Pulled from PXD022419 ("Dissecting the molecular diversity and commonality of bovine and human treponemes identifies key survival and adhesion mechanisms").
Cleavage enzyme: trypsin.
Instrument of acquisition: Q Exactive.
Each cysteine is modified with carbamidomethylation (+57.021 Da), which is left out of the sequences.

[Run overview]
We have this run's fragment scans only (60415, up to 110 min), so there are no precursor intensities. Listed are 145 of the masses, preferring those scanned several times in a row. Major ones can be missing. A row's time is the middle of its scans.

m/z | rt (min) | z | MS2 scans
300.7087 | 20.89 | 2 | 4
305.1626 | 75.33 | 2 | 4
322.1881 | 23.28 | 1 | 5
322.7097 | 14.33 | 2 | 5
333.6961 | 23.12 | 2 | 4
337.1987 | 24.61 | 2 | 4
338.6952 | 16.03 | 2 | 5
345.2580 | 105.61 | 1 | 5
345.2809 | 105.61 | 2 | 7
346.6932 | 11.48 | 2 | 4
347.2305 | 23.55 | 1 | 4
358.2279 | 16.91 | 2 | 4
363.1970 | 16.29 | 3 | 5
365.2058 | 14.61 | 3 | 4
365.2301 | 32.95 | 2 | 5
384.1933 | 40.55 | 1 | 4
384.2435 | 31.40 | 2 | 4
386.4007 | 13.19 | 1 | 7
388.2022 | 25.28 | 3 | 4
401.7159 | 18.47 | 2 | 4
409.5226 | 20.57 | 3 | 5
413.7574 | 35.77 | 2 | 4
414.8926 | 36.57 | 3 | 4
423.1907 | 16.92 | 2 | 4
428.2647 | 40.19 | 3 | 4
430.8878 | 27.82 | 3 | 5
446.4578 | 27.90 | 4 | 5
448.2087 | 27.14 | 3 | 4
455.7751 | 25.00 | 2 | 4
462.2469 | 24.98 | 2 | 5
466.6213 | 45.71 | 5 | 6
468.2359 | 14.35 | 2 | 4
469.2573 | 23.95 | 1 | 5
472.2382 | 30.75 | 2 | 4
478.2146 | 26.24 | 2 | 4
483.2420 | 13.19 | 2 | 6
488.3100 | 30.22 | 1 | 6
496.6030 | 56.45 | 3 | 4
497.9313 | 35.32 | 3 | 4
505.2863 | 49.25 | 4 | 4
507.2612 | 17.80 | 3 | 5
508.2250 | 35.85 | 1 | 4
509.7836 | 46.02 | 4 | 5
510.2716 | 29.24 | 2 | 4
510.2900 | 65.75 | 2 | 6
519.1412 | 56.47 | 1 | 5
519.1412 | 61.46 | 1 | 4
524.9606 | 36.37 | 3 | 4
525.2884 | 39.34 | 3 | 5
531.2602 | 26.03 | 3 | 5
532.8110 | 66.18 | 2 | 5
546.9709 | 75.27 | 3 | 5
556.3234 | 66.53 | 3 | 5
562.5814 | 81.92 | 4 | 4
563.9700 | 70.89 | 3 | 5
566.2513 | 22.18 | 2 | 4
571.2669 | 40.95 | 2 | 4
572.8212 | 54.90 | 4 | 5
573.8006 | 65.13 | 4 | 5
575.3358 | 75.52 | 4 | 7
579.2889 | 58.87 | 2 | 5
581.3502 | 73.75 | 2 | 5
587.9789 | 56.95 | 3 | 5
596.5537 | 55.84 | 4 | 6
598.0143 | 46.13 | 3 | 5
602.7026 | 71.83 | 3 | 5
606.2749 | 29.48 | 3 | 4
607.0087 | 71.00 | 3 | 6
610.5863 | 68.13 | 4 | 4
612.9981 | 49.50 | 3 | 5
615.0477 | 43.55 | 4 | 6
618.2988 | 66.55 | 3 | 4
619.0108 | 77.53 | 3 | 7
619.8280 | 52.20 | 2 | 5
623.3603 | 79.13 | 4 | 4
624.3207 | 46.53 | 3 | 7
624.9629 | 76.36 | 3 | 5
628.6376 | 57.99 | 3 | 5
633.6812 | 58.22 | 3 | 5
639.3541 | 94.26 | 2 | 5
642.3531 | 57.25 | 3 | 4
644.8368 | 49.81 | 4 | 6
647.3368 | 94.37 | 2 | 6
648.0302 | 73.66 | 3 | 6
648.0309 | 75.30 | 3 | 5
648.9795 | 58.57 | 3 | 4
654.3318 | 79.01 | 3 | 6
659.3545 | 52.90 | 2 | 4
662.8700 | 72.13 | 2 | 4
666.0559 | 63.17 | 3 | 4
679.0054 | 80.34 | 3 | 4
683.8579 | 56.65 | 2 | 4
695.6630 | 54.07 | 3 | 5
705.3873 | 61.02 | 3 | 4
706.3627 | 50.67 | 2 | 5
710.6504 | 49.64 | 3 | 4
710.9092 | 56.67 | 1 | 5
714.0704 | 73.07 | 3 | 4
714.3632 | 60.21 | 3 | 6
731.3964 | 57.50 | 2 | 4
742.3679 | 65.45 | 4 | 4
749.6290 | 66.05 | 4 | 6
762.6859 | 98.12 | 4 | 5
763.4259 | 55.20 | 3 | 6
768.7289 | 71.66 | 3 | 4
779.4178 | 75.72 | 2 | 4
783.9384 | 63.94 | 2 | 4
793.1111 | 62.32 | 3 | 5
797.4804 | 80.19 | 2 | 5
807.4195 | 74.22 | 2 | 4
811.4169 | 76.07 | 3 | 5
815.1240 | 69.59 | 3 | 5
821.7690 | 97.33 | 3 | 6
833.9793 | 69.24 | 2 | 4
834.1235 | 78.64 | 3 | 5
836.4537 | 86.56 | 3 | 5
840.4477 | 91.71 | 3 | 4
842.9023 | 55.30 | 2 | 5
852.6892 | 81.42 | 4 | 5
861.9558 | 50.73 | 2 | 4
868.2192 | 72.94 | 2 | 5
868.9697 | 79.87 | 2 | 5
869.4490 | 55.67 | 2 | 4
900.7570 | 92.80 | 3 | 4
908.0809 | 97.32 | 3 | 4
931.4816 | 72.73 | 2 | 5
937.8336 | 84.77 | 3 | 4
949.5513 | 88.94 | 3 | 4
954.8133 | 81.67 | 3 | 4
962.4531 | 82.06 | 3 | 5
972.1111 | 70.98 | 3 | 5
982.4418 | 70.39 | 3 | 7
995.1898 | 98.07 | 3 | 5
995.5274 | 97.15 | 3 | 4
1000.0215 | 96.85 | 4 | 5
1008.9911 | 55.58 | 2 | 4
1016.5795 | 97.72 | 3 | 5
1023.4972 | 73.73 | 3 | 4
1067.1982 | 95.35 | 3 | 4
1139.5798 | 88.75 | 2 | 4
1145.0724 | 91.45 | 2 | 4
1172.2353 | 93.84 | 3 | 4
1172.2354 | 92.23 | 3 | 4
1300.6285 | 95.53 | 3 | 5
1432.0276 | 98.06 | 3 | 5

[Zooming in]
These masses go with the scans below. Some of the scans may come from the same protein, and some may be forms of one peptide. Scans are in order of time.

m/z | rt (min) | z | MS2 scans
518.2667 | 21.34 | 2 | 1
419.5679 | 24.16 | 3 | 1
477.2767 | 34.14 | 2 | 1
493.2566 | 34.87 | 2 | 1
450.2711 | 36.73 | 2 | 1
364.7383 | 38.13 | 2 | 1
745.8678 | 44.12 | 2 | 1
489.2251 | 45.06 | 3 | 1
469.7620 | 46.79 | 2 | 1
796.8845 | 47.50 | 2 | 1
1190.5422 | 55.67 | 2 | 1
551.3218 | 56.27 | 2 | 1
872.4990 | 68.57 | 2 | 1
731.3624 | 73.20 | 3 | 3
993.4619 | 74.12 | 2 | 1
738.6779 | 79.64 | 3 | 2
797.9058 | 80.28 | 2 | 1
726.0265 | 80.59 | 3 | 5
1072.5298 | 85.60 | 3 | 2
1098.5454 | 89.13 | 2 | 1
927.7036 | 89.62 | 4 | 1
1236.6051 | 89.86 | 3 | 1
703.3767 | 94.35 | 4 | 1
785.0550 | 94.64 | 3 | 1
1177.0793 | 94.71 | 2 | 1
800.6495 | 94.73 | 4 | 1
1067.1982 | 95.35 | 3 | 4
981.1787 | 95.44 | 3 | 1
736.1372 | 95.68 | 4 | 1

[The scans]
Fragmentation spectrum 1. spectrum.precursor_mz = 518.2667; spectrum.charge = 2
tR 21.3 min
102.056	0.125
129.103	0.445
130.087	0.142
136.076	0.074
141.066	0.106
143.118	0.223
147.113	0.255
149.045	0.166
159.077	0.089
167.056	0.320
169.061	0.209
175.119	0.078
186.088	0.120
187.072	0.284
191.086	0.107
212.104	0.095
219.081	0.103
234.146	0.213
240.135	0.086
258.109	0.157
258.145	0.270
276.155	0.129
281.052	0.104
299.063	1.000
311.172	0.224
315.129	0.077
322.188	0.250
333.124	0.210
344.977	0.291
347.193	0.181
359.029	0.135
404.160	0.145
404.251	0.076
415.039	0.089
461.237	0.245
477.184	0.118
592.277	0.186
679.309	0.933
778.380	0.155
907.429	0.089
Assignment: KLQGDGDFR
Est. probability: 85%
Not ruled out: MSLELNAEK isolated at M+1, 10%
Another sequence also explains some of the peaks.
Fragment ions under the best match: y2 at 322.188; y8 at 907.429; y1 at 175.119
Probably co-isolated: EGAVSMNAEK, charge 2, m/z 518.25; its peaks: y1 at 147.113; b2 at 187.072; b3 at 258.109; y2 at 276.155; y3 at 347.193; y4 at 461.237; y5 at 592.277; y6 at 679.309; y7 at 778.380

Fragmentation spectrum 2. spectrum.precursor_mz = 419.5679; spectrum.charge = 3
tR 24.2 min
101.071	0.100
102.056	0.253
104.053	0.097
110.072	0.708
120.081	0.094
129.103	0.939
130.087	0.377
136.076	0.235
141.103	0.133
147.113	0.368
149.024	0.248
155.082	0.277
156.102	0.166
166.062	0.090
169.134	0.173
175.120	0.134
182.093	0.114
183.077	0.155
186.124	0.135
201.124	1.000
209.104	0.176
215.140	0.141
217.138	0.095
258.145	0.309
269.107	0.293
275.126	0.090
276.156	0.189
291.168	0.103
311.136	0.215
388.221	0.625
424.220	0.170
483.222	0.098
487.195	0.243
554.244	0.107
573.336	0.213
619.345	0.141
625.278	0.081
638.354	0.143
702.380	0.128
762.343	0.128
Assignment: QAELLEGKPGSK
Est. probability: 90%
Not ruled out: nothing close
Fragment ions: y1-H2O at 129.103; y4 at 388.221; y1-NH3 at 130.087; y1 at 147.113; imm E at 102.056; b3-H2O at 311.136; y6 at 573.336; b4-H2O at 424.220; b2-NH3 at 183.077; y7 at 702.380; b2-H2O at 182.093; y3 at 291.168; a1 at 101.071

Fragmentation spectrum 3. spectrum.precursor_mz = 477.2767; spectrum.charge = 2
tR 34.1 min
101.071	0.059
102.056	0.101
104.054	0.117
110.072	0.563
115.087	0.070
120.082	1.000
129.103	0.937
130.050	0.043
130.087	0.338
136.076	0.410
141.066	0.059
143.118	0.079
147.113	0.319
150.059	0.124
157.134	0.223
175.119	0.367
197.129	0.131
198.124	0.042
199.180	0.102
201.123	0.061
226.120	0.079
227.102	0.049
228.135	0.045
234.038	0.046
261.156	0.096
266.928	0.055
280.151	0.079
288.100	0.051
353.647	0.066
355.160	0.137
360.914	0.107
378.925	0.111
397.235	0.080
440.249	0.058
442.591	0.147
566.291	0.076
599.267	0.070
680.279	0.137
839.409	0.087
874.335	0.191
Assignment: unidentified

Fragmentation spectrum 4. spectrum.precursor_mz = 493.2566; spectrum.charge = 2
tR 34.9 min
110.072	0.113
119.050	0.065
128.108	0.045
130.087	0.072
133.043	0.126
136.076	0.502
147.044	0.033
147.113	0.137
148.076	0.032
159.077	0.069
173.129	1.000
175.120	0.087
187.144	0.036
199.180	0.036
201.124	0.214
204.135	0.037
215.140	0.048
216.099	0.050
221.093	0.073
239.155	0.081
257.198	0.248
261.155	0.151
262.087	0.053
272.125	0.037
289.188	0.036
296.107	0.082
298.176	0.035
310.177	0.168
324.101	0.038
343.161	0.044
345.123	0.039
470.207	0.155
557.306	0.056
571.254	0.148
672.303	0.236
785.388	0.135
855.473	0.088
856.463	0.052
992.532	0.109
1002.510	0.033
Assignment: SLITTCYK
Est. probability: 99%
Not ruled out: nothing close
Fragment ions: a2 at 173.129; imm Y at 136.076; y5 at 672.303; b2 at 201.124; y2 at 310.177; y3 at 470.207; y4 at 571.254; y1 at 147.113; y6 at 785.388; imm C(cam) at 133.043; int CY-CO at 296.107; y1-NH3 at 130.087; int TC at 262.087; int IT at 215.140; int CY at 324.101; int IT-CO at 187.144

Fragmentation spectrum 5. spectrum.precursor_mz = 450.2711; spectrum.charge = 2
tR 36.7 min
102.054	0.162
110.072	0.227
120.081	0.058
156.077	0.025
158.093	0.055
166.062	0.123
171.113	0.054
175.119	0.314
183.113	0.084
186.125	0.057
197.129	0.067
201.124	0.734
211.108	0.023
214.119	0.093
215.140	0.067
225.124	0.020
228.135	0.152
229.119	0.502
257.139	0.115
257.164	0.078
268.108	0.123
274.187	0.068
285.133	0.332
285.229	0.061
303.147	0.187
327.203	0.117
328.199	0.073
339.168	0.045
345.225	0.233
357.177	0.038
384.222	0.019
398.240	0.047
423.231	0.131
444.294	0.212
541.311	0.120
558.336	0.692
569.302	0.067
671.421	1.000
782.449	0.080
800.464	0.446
Assignment: VEINVAVR
Est. probability: 99%
Not ruled out: nothing close
Fragment ions: y6 at 671.421; a2 at 201.124; y5 at 558.336; b2 at 229.119; y7 at 800.464; y1 at 175.119; y3 at 345.225; y4 at 444.294; imm E at 102.054; int IN at 228.135; y5-NH3 at 541.311; int INV at 327.203; int NV at 214.119; y7-H2O at 782.449; y2-NH3 at 257.164; y3-NH3 at 328.199; y2 at 274.187; int NV-CO at 186.125; y1-NH3 at 158.093; int VA at 171.113; int INVA at 398.240; int EIN-H2O at 339.168; int EIN at 357.177; b2-H2O at 211.108; int NVAV at 384.222

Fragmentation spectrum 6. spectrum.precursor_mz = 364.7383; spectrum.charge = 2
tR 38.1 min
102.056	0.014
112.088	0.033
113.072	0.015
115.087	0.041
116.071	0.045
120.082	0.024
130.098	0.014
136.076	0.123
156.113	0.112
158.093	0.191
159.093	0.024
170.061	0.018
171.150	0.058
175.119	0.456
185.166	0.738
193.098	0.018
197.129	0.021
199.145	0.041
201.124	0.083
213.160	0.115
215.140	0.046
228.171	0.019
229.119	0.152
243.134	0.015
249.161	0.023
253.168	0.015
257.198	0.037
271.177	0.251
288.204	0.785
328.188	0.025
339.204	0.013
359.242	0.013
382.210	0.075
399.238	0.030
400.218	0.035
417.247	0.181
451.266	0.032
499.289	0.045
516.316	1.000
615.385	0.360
Assignment: unassigned

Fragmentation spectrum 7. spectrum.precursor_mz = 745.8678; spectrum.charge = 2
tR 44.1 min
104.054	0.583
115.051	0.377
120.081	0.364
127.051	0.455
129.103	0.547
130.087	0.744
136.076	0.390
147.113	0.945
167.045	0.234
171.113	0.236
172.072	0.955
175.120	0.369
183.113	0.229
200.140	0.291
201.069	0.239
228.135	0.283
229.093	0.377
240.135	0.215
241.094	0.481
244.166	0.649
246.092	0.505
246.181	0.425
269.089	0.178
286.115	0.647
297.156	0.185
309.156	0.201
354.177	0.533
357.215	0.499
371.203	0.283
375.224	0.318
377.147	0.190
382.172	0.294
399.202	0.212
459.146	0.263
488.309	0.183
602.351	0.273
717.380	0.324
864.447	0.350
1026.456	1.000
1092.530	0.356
Assignment: GGGNINNFDNIEVK
Est. probability: 99%
Not ruled out: nothing close
Fragment ions: b3 at 172.072; y1 at 147.113; y1-NH3 at 130.087; b4 at 286.115; y1-H2O at 129.103; y3-H2O at 357.215; y2 at 246.181; b2 at 115.051; int NN at 229.093; imm F at 120.081; y9 at 1092.530; y7 at 864.447; y6 at 717.380; y3 at 375.224; b5-NH3 at 382.172; int NI-CO at 200.140; a5 at 371.203; int NI at 228.135; y5 at 602.351; b5 at 399.202; int NFD at 377.147; y4 at 488.309; b4-NH3 at 269.089

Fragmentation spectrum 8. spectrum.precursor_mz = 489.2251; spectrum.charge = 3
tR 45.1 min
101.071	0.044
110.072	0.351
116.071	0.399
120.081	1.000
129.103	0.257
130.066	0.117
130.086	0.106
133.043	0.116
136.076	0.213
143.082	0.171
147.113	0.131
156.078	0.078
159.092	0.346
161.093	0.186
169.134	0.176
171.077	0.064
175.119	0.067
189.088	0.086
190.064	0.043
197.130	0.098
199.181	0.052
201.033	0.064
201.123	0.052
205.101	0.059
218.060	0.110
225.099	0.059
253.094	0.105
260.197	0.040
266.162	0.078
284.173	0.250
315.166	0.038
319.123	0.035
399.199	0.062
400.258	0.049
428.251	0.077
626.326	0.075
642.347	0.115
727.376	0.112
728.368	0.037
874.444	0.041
Assignment: STGCWFTNLDHK
Est. probability: 99%
Not ruled out: nothing close
Fragment ions: imm F at 120.081; imm H at 110.072; imm W at 159.092; y1-H2O at 129.103; y2 at 284.173; a2 at 161.093; y1 at 147.113; imm C(cam) at 133.043; y6 at 727.376; int GC at 218.060; y1-NH3 at 130.086; int DH at 253.094; b2 at 189.088; y2-H2O at 266.162; y5 at 626.326; b2-H2O at 171.077; y3 at 399.199; int DH-CO at 225.099; int GC-CO at 190.064; y7 at 874.444

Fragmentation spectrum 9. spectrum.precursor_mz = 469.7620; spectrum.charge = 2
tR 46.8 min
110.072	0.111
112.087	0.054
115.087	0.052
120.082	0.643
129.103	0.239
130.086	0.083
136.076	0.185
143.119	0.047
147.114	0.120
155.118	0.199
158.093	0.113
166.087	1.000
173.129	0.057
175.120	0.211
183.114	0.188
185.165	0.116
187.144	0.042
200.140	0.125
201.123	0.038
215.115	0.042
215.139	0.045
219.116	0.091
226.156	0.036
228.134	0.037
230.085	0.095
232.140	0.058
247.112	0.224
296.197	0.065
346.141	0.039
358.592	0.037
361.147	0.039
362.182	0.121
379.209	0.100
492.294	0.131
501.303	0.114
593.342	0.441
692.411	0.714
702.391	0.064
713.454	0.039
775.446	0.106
Assignment: VM[+15.9949]VTIFGR
Est. probability: 99%
Not ruled out: nothing close
Fragment ions: y6 at 692.411; imm F at 120.082; y5 at 593.342; b2 at 247.112; y1 at 175.120; b2-CH4SO at 183.114; y4 at 492.294; y3-NH3 at 362.182; y1-NH3 at 158.093; y7-CH4SO at 775.446; y3 at 379.209; a2 at 219.116; y2 at 232.140; int VT-CO at 173.129; imm R-NH3 at 112.087; int TI at 215.139; int TI-CO at 187.144; y2-NH3 at 215.115; int VT at 201.123

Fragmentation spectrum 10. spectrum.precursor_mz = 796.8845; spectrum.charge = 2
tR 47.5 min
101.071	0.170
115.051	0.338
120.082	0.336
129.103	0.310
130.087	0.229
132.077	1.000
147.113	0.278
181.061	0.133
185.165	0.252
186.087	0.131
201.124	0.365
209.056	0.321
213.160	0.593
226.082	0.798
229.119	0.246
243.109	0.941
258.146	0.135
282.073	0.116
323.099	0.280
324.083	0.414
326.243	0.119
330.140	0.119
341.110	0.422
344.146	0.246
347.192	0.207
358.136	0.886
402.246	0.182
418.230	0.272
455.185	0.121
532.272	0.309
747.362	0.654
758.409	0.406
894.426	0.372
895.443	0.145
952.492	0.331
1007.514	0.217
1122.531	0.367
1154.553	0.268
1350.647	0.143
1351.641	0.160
Assignment: NQDIDLFSQNAAEK
Est. probability: 99%
Not ruled out: nothing close
Fragment ions: b2 at 243.109; b3 at 358.136; b2-NH3 at 226.082; y7 at 747.362; b3-NH3 at 341.110; y8 at 894.426; y10 at 1122.531; int DI-CO at 201.124; imm F at 120.082; y1-H2O at 129.103; y5 at 532.272; y1 at 147.113; y4 at 418.230; int DI at 229.119; int DID at 344.146; y1-NH3 at 130.087; y9 at 1007.514; y3 at 347.192; imm Q at 101.071; y12 iso1 at 1351.641; y12 at 1350.647; y2-H2O at 258.146; int NA at 186.087; a3 at 330.140
Probably co-isolated: VLIISDGHGAIDNLR, charge 2, m/z 796.94; its peaks: b2 at 213.160; b3 at 326.243; y3 at 402.246; y7 at 758.409; y9 at 952.492; y11 at 1154.553

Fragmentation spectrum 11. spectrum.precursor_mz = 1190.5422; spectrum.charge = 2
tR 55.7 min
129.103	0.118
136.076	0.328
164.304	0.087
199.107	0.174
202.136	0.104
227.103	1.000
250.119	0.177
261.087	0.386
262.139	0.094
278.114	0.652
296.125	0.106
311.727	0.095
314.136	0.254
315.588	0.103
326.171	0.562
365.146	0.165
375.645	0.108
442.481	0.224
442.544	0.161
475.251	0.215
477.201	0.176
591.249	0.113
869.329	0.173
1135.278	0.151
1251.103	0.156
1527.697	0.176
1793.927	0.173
Assignment: NYSPEVYPTYDNYDAINVDK
Est. probability: 90%
Not ruled out: nothing close
Fragment ions: b2 at 278.114; int PEV at 326.171; b2-NH3 at 261.087; imm Y at 136.076; int SPE at 314.136; y4 at 475.251; a2 at 250.119; y13 at 1527.697; int YSPE at 477.201; b3 at 365.146; y1-H2O at 129.103; int SPE-H2O at 296.125; y2 at 262.139

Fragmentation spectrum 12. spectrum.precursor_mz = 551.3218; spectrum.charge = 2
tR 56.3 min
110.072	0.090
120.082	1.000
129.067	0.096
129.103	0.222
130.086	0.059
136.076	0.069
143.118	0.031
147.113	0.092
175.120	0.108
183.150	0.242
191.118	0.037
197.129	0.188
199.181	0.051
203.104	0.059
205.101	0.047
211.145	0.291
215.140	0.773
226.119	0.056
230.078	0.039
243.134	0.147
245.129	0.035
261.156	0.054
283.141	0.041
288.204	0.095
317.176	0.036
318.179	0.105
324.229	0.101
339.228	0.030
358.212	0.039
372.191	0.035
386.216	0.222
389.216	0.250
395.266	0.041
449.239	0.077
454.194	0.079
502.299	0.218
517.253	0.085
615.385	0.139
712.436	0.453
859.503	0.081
Assignment: EIFPLIAGNK
Est. probability: 99%
Not ruled out: nothing close
Fragment ions: imm F at 120.082; a2 at 215.140; y7 at 712.436; int PL at 211.145; y4 at 389.216; int PL-CO at 183.150; y1-H2O at 129.103; y5 at 502.299; b2 at 243.134; y6 at 615.385; y3 at 318.179; int PLI at 324.229; int AG at 129.067; y1 at 147.113; y8 at 859.503; y1-NH3 at 130.086; y2 at 261.156; int PLIA at 395.266; int IFP at 358.212; int FP at 245.129; b3-H2O at 372.191

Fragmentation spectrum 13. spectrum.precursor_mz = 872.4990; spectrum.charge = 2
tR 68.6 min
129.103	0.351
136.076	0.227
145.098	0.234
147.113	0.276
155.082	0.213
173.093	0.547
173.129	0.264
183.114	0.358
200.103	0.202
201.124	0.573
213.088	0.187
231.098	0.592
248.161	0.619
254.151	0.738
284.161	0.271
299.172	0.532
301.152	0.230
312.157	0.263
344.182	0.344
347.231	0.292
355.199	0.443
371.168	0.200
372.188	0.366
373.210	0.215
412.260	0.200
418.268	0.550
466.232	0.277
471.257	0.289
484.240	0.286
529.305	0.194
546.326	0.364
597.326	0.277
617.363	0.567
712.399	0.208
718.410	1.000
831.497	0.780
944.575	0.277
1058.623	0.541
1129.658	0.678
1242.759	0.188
Assignment: ATVTELANLITAQAVTK
Est. probability: 99%
Not ruled out: nothing close
Fragment ions: y7 at 718.410; y8 at 831.497; b3-H2O at 254.151; y11 at 1129.658; y2 at 248.161; int TE at 231.098; int TV at 201.124; y6 at 617.363; y4 at 418.268; b2 at 173.093; y10 at 1058.623; int LAN at 299.172; b4-H2O at 355.199; int TAQA at 372.188; y5 at 546.326; int TV-H2O at 183.114; y1-H2O at 129.103; int TEL at 344.182; y3 at 347.231; b5-H2O at 484.240; y9 at 944.575; b6-H2O at 597.326; y1 at 147.113; int TV-CO at 173.129; a2 at 145.098; int TAQ at 301.152; b4 at 373.210; b2-H2O at 155.082; int AQ at 200.103; int LANL at 412.260; y5-NH3 at 529.305; int TE-H2O at 213.088

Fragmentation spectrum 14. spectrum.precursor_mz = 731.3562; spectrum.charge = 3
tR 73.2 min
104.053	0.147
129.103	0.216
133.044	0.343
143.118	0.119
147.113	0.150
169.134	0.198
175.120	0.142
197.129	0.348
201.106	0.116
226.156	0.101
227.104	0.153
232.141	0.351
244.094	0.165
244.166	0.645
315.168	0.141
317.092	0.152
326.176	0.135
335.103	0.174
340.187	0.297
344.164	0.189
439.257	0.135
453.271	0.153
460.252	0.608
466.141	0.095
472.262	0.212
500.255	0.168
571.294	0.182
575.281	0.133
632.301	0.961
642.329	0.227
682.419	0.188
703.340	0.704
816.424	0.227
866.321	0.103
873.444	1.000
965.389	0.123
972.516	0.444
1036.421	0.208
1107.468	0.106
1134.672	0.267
Assignment: SSCMPVM[+15.9949]GVAAIVGLAGDVEGR
Est. probability: 95%
Not ruled out: nothing close
Fragment ions: y9 at 873.444; y6 at 632.301; y7 at 703.340; y4 at 460.252; y10 at 972.516; y2 at 232.141; int PV at 197.129; imm C(cam) at 133.044; y8 at 816.424; b10 at 1036.421; int PV-CO at 169.134; int PVM[+15.9949] at 344.164; int PVM[+15.9949]GVA at 571.294; b3 at 335.103; int PVM[+15.9949]GV at 500.255; int AGD at 244.094; b3-H2O at 317.092; imm M at 104.053; y1 at 175.120; y5 at 575.281; b9 at 965.389; b11 at 1107.468; b8 at 866.321; b4 at 466.141

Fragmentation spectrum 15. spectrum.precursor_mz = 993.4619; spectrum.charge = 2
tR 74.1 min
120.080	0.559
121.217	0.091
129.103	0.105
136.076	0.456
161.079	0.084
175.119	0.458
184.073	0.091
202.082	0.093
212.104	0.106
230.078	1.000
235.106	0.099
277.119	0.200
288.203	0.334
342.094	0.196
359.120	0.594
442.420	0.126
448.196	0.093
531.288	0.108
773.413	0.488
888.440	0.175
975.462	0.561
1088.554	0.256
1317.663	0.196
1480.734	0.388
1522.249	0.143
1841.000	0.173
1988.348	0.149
Assignment: NDEFYTQLSDIENELR
Est. probability: 99%
Not ruled out: nothing close
Fragment ions: b2 at 230.078; b3 at 359.120; y8 at 975.462; imm F at 120.080; y6 at 773.413; y1 at 175.119; imm Y at 136.076; y12 at 1480.734; y2 at 288.203; y9 at 1088.554; int EF at 277.119; b3-NH3 at 342.094; y11 at 1317.663; y7 at 888.440; y4 at 531.288; a2 at 202.082

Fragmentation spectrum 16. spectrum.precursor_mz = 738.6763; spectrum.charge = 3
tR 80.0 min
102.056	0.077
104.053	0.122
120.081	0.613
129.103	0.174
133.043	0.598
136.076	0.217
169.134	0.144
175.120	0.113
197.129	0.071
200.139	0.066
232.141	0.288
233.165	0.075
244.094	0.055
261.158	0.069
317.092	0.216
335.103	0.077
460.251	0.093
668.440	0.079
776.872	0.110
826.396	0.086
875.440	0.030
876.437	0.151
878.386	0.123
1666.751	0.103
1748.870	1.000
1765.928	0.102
Assignment: SSCMPVMGVAAIVGLAGDVEGR with a calcium ion in place of two protons (+37.947 Da); the site is not settled
Est. probability: 40%
Not ruled out: another sequence or form, 60%
Fragment ions: y18 at 1748.870; imm C(cam) at 133.043; y2 at 232.141; b3-H2O at 317.092; int PV-CO at 169.134; imm M at 104.053; y1 at 175.120; y16²⁺ at 776.872; y4 at 460.251; imm E at 102.056; b3 at 335.103; int PV at 197.129

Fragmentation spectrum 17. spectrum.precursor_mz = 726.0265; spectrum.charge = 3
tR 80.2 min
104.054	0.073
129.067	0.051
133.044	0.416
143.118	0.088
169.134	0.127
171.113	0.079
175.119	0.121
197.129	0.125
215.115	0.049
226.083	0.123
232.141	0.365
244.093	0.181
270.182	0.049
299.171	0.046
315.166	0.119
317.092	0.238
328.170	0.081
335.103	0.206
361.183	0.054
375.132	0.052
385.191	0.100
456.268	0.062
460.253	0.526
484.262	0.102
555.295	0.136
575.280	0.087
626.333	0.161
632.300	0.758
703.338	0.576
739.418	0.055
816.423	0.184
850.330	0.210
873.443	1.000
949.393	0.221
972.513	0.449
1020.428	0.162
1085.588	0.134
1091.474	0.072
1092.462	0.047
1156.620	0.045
Compared with scan 14, the neutral mass is about 15.99 Da lighter. The peaks in common include scan 14's y2, y4, y5, y6, y7, y8, y9 and y10. Moved by the same mass: scan 14's b8 to 850.330, b9 to 949.393, b10 to 1020.428, b11 to 1091.474.
Assignment: SSCMPVMGVAAIVGLAGDVEGR
Est. probability: 99%
Not ruled out: nothing close
Fragment ions: y9 at 873.443; y6 at 632.300; y7 at 703.338; y4 at 460.253; y10 at 972.513; imm C(cam) at 133.044; y2 at 232.141; b3-H2O at 317.092; b9 at 949.393; b8 at 850.330; b3 at 335.103; y8 at 816.423; int AGD at 244.093; b10 at 1020.428; int PVMGVA at 555.295; y11 at 1085.588; int PV-CO at 169.134; int PV at 197.129; y1 at 175.119; int PVMGV at 484.262; int PVMG at 385.191; int VA-CO at 143.118; y5 at 575.280; int MPV at 328.170; int VA at 171.113; imm M at 104.054; b11 at 1091.474; y3 at 361.183; int AG at 129.067; y2-NH3 at 215.115; int IVG at 270.182; int GVAA at 299.171

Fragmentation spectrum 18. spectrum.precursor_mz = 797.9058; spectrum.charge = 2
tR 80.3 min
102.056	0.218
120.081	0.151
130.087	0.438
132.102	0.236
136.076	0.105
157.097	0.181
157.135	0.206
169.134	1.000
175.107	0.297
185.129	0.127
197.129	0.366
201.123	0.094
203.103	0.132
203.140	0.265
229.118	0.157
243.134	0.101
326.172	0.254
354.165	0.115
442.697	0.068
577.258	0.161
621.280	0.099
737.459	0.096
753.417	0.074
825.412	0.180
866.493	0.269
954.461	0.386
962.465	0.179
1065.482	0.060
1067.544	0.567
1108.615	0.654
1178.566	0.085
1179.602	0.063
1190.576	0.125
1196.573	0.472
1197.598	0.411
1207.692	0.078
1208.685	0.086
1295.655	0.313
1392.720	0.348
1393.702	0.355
Assignment: TTPVELEMLQVEAI, carrying a sodium ion in place of a proton (+21.982 Da) at an undetermined site
Est. probability: 90%
Not ruled out: nothing close
Fragment ions: y9 at 1067.544; y8 at 954.461; y12 at 1392.720; y11 at 1295.655; a2 at 175.107; y2 at 203.140; int PVE at 326.172; y1 at 132.102; imm E at 102.056; y7 at 825.412; b2 at 203.103; y2-H2O at 185.129; y3 at 354.165; y10-H2O at 1178.566

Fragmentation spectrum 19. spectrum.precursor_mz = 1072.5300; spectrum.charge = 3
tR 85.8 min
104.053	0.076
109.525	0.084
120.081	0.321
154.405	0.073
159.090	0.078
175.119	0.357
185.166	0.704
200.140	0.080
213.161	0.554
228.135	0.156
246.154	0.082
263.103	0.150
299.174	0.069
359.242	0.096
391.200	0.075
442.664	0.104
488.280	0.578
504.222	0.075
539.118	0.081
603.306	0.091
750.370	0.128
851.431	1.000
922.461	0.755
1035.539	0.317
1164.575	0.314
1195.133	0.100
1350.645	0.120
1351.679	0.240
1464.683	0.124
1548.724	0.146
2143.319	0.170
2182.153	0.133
Assignment: VIFDM[+15.9949]TGVTALNIASAMNGEELATFDELAR
Est. probability: 50%
Not ruled out: VIFDMTGVTALNIASAM[+15.9949]NGEELATFDELAR, 40%
Same sequence; the site is what is uncertain.
Fragment ions under the best match: y7 at 851.431; y8 at 922.461; a2 at 185.166; y4 at 488.280; b2 at 213.161; y1 at 175.119; imm F at 120.081; y9 at 1035.539; b11 at 1164.575; int LN at 228.135; int FD at 263.103; y6 at 750.370; y13 at 1464.683; y12 at 1350.645; y3 at 359.242; y5 at 603.306; y2 at 246.154; int LN-CO at 200.140; imm M at 104.053

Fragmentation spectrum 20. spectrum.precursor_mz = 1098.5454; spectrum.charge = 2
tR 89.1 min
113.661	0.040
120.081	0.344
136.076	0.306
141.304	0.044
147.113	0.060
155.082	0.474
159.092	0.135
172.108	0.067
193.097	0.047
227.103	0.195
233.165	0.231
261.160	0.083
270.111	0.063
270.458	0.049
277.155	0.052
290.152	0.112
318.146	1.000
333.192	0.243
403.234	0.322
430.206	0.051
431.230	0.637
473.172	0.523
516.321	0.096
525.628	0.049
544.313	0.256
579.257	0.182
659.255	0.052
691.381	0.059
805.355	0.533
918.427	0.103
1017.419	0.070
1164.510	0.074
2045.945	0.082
Assignment: FLPGYLLVEMDLPEMDWK
Est. probability: 90%
Not ruled out: nothing close
Fragment ions: int PGY at 318.146; int LPGY at 431.230; y6 at 805.355; int PEMD at 473.172; imm F at 120.081; imm Y at 136.076; int PGYLL at 544.313; y2 at 333.192; a2 at 233.165; y4 at 579.257; imm W at 159.092; b2 at 261.160; y9 at 1164.510; y1 at 147.113; b6 at 691.381; y3-H2O at 430.206

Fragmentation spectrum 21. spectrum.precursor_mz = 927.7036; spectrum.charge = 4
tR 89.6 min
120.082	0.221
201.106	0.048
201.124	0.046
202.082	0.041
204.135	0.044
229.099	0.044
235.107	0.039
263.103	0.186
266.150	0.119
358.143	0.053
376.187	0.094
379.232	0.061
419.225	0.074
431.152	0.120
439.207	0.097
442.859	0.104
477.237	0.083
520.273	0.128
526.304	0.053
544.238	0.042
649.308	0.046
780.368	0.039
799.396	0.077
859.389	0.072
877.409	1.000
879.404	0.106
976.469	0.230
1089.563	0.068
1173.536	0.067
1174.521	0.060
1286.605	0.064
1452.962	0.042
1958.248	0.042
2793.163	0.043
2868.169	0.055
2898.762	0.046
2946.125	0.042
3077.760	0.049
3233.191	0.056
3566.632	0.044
Assignment: FDLTPPALFTGDNMEISNNDIEALIVPMETSQGK
Est. probability: 90%
Not ruled out: nothing close
Fragment ions: y8 at 877.409; y9 at 976.469; imm F at 120.082; b2 at 263.103; y5 at 520.273; int SNND at 431.152; int PPA at 266.150; y8²⁺ at 439.207; b3 at 376.187; b4 at 477.237; y4 at 419.225; y8-H2O at 859.389; y10 at 1089.563; int PPAL at 379.232; int PME at 358.143; int PPALF at 526.304; int PM-CO at 201.106; int IS at 201.124; y2 at 204.135; int PM at 229.099; int SN at 202.082; a2 at 235.107

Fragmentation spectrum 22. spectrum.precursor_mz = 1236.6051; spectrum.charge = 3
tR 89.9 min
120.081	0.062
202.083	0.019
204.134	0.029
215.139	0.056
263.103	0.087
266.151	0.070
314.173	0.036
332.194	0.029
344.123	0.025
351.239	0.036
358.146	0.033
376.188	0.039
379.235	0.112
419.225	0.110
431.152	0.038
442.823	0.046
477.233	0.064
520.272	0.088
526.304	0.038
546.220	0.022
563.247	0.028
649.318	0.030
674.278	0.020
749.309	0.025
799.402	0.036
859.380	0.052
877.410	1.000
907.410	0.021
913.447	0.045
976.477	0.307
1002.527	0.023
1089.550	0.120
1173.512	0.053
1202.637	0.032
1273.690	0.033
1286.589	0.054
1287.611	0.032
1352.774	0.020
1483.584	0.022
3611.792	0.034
The same neutral mass as scan 21, at another charge and at about the same time. The peaks in common include scan 21's b3, b4, y2, y4, y5, y8, y9 and y10.
Assignment: FDLTPPALFTGDNMEISNNDIEALIVPMETSQGK
Est. probability: 90%
Not ruled out: nothing close
Fragment ions: y8 at 877.410; y9 at 976.477; y10 at 1089.550; int PPAL at 379.235; y4 at 419.225; y5 at 520.272; b2 at 263.103; int PPA at 266.151; b4 at 477.233; imm F at 120.081; int LT at 215.139; b3 at 376.188; int SNND at 431.152; int PPALF at 526.304; int IEA at 314.173; y12 at 1273.690; int PME at 358.146; y11 at 1202.637; y6 at 649.318; y3 at 332.194; y2 at 204.134; b9 at 1002.527; int PMETS at 546.220; int PMETSQ at 674.278; int SN at 202.083

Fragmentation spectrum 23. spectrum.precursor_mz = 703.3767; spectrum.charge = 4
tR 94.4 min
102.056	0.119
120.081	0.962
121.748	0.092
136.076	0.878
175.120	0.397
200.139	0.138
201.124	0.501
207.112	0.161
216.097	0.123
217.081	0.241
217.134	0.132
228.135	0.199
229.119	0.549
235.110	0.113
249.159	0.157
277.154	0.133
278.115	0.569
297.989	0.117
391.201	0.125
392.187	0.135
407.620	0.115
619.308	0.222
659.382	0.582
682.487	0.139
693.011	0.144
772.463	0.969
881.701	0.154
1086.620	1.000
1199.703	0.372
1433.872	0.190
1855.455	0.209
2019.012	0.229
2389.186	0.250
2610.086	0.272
Assignment: VEYINPFSEAAYNILSQVLGGEIKR
Est. probability: 90%
Not ruled out: nothing close
Fragment ions: y10 at 1086.620; y7 at 772.463; imm F at 120.081; imm Y at 136.076; y6 at 659.382; int YN at 278.115; b2 at 229.119; a2 at 201.124; y1 at 175.120; y11 at 1199.703; int SE at 217.081; b5 at 619.308; int IN at 228.135; int YI-CO at 249.159; y3-NH3²⁺ at 200.139; b3 at 392.187; int YI at 277.154; int SQ at 216.097; imm E at 102.056

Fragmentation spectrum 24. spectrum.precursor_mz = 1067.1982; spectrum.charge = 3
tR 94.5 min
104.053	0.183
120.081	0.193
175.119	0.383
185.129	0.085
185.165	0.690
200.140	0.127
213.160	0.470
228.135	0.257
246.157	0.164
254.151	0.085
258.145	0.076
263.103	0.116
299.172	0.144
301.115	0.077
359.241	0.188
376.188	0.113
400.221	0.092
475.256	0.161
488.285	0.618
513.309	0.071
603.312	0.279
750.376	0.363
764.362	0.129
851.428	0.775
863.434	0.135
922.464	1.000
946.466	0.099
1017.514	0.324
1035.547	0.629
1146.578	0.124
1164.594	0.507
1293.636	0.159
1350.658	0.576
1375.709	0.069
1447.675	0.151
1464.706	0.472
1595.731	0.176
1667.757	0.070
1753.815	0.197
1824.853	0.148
Assignment: VIFDMTGVTALNIASAMNGEELATFDELAR
Est. probability: 99%
Not ruled out: nothing close
Fragment ions: y8 at 922.464; y7 at 851.428; a2 at 185.165; y9 at 1035.547; y4 at 488.285; y12 at 1350.658; y10 at 1164.594; y13 at 1464.706; b2 at 213.160; y1 at 175.119; y6 at 750.376; b10-H2O at 1017.514; y5 at 603.312; int LN at 228.135; y16 at 1753.815; imm F at 120.081; y3 at 359.241; imm M at 104.053; y14 at 1595.731; y2 at 246.157; b4 at 475.256; y11 at 1293.636; y13-NH3 at 1447.675; y17 at 1824.853; int ALN at 299.172; b8 at 863.434; b7 at 764.362; int LN-CO at 200.140; y10-H2O at 1146.578; int FD at 263.103; int IFD at 376.188; b9-H2O at 946.466; int TALN at 400.221; int AL at 185.129; int NGE at 301.115; int TGV at 258.145

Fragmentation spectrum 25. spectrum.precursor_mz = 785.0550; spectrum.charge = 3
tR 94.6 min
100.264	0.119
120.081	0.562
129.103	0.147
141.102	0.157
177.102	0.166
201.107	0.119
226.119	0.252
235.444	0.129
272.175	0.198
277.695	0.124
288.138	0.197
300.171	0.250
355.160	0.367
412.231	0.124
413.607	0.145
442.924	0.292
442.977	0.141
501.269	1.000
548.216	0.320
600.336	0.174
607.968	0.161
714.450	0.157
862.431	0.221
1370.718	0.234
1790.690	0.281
Assignment: LWMGVMPMGFDILFDVPQEK
Est. probability: 60%
Not ruled out: another sequence or form, 40%
Fragment ions: y4 at 501.269; imm F at 120.081; int PQE at 355.160; int PMGFD at 548.216; b2 at 300.171; y7 at 862.431; a2 at 272.175; int MGV at 288.138; y5 at 600.336; y1-H2O at 129.103

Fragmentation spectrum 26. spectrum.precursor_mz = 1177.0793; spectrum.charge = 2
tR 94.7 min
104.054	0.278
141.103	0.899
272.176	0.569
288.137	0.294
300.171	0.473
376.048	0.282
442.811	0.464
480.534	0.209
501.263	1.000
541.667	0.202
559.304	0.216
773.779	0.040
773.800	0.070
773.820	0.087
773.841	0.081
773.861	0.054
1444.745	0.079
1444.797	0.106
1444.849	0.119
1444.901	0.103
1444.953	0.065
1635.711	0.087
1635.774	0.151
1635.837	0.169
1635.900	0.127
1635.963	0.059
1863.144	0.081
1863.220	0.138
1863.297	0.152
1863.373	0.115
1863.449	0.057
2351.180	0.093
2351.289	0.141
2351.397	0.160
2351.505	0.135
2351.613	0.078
Assignment: LWMGVMPMGFDILFDVPQEK
Est. probability: 60%
Not ruled out: another sequence or form, 40%
Fragment ions: y4 at 501.263; a2 at 272.176; b2 at 300.171; int MGV at 288.137; imm M at 104.054; y14 at 1635.837

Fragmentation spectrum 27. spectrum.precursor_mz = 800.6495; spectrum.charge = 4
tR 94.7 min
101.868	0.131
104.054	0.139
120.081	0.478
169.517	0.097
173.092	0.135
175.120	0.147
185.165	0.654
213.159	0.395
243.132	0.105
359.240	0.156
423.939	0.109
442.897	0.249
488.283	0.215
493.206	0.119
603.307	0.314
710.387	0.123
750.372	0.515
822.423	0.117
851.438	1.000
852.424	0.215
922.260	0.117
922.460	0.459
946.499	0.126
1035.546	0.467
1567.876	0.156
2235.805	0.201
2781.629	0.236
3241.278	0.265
The same neutral mass as scan 24, at another charge and at about the same time. The peaks in common include that scan's y1, y3, y4, y5, y6, y7, y8 and y9.
Assignment: VIFDMTGVTALNIASAMNGEELATFDELAR
Est. probability: 90%
Not ruled out: nothing close
Fragment ions: y7 at 851.438; a2 at 185.165; y6 at 750.372; imm F at 120.081; y9 at 1035.546; y8 at 922.460; b2 at 213.159; y5 at 603.307; y4 at 488.283; y3 at 359.240; y1 at 175.120; imm M at 104.054; int TA at 173.092; int EL at 243.132

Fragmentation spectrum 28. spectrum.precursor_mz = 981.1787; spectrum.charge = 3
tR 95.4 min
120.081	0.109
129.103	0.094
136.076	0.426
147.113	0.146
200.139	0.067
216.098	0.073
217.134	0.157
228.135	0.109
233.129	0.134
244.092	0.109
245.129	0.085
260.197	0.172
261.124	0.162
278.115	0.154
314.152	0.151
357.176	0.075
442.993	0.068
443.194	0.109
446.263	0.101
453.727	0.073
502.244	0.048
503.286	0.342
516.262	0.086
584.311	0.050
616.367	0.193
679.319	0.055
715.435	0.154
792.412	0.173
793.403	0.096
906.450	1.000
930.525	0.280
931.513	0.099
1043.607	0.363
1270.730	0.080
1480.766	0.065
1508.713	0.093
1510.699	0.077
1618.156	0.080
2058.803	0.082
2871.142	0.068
Assignment: MRVEYINPFSEAAYNILSQVLGGEIK
Est. probability: 99%
Not ruled out: nothing close
Fragment ions: b7 at 906.450; imm Y at 136.076; y10 at 1043.607; y5 at 503.286; y9 at 930.525; y6 at 616.367; b6 at 792.412; y2 at 260.197; int PF-CO at 217.134; int YN at 278.115; y7 at 715.435; y1 at 147.113; int GGE at 244.092; imm F at 120.081; int IN at 228.135; y4 at 446.263; y1-H2O at 129.103; b13 at 1508.713; b4 at 516.262; int PF at 245.129; y12 at 1270.730; int LGGE at 357.176; b7²⁺ at 453.727; int SQ at 216.098; int IN-CO at 200.139; b5 at 679.319

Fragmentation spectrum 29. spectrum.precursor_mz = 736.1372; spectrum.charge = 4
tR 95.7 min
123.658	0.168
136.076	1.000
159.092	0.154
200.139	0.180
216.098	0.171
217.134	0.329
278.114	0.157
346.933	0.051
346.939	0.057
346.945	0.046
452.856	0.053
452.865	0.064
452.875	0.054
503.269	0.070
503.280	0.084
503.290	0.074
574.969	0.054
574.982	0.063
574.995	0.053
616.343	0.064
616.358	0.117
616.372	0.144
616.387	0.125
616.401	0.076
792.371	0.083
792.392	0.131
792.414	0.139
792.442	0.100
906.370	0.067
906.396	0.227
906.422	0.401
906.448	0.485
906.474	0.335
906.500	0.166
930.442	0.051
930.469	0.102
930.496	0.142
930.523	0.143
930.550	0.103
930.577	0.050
The same neutral mass as scan 28, at another charge and at about the same time. The peaks in common include scan 28's b6, b7, y5, y6 and y9.
Assignment: MRVEYINPFSEAAYNILSQVLGGEIK
Est. probability: 60%
Not ruled out: another sequence or form, 40%
Fragment ions: imm Y at 136.076; b7 at 906.448; y6 at 616.372; y9 at 930.523; b6 at 792.414; y5 at 503.280

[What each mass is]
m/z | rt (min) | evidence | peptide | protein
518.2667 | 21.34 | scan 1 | KLQGDGDFR | ecoRIM
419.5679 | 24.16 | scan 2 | QAELLEGKPGSK | ecoRIM
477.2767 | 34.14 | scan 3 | not assigned | -
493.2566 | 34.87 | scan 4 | SLITTCYK | ecoRIM
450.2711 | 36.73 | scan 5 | VEINVAVR | cheX
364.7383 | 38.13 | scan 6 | not assigned | -
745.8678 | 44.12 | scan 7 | GGGNINNFDNIEVK | ecoRIM
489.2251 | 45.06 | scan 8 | STGCWFTNLDHK | ecoRIM
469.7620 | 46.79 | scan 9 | VM[+15.9949]VTIFGR | nusG
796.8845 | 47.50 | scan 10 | NQDIDLFSQNAAEK | ecoRIM
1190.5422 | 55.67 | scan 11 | NYSPEVYPTYDNYDAINVDK | ecoRIM
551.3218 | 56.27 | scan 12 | EIFPLIAGNK | ecoRIM
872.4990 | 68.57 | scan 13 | ATVTELANLITAQAVTK | cheX
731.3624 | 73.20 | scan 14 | SSCMPVM[+15.9949]GVAAIVGLAGDVEGR | cheX
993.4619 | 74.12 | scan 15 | NDEFYTQLSDIENELR | ecoRIM
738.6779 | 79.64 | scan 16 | SSCMPVMGVAAIVGLAGDVEGR with a calcium ion in place of two protons (+37.947 Da) (unlocalised) (only a guess) | cheX, if the peptide is right
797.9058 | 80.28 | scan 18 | TTPVELEMLQVEAI plus a sodium ion in place of a proton (+21.982 Da), site not determined | nusG
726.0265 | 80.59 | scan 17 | SSCMPVMGVAAIVGLAGDVEGR | cheX
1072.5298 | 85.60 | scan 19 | VIFDM[+15.9949]TGVTALNIASAMNGEELATFDELAR (site uncertain) | cheX
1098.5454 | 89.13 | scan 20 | FLPGYLLVEMDLPEMDWK | nusG
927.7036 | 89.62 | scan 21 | FDLTPPALFTGDNMEISNNDIEALIVPMETSQGK | cheX
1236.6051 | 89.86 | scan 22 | FDLTPPALFTGDNMEISNNDIEALIVPMETSQGK | cheX
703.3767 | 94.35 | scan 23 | VEYINPFSEAAYNILSQVLGGEIKR | cheX
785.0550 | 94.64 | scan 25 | LWMGVMPMGFDILFDVPQEK (uncertain) | ecoRIM, if the peptide is right
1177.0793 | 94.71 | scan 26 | LWMGVMPMGFDILFDVPQEK (uncertain) | ecoRIM, if the peptide is right
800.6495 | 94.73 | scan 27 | VIFDMTGVTALNIASAMNGEELATFDELAR | cheX
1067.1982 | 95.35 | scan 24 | VIFDMTGVTALNIASAMNGEELATFDELAR | cheX
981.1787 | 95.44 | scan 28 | MRVEYINPFSEAAYNILSQVLGGEIK | cheX
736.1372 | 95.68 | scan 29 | MRVEYINPFSEAAYNILSQVLGGEIK (uncertain) | cheX, if the peptide is right

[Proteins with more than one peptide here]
- Scans 1, 2, 4, 7, 8, 10, 11, 12 and 15: 9 peptides of Modification methylase EcoRI (ecoRIM, A0A0B7GPN7, Treponema phagedenis). These scans cover residues 22-37, 75-96, 104-126, 176-185, 206-217, 229-240 and 251-270 of its 356 residues. Scans 25 and 26 may belong here too.
- Scans 5, 13, 14, 17, 19, 21, 22, 23, 24, 27 and 28: 7 peptides of Chemotaxis protein CheX (cheX, A0A0B7GUY3, Treponema phagedenis). These scans cover residues 1-27, 34-102 and 110-151 of its 154 residues. Scans 16 and 29 may belong here too.
- Scans 9, 18 and 20: 3 peptides of Transcription termination/antitermination protein NusG (nusG, A0A0B7GX15, Treponema phagedenis). These scans cover residues 61-78 and 164-185 of its 185 residues.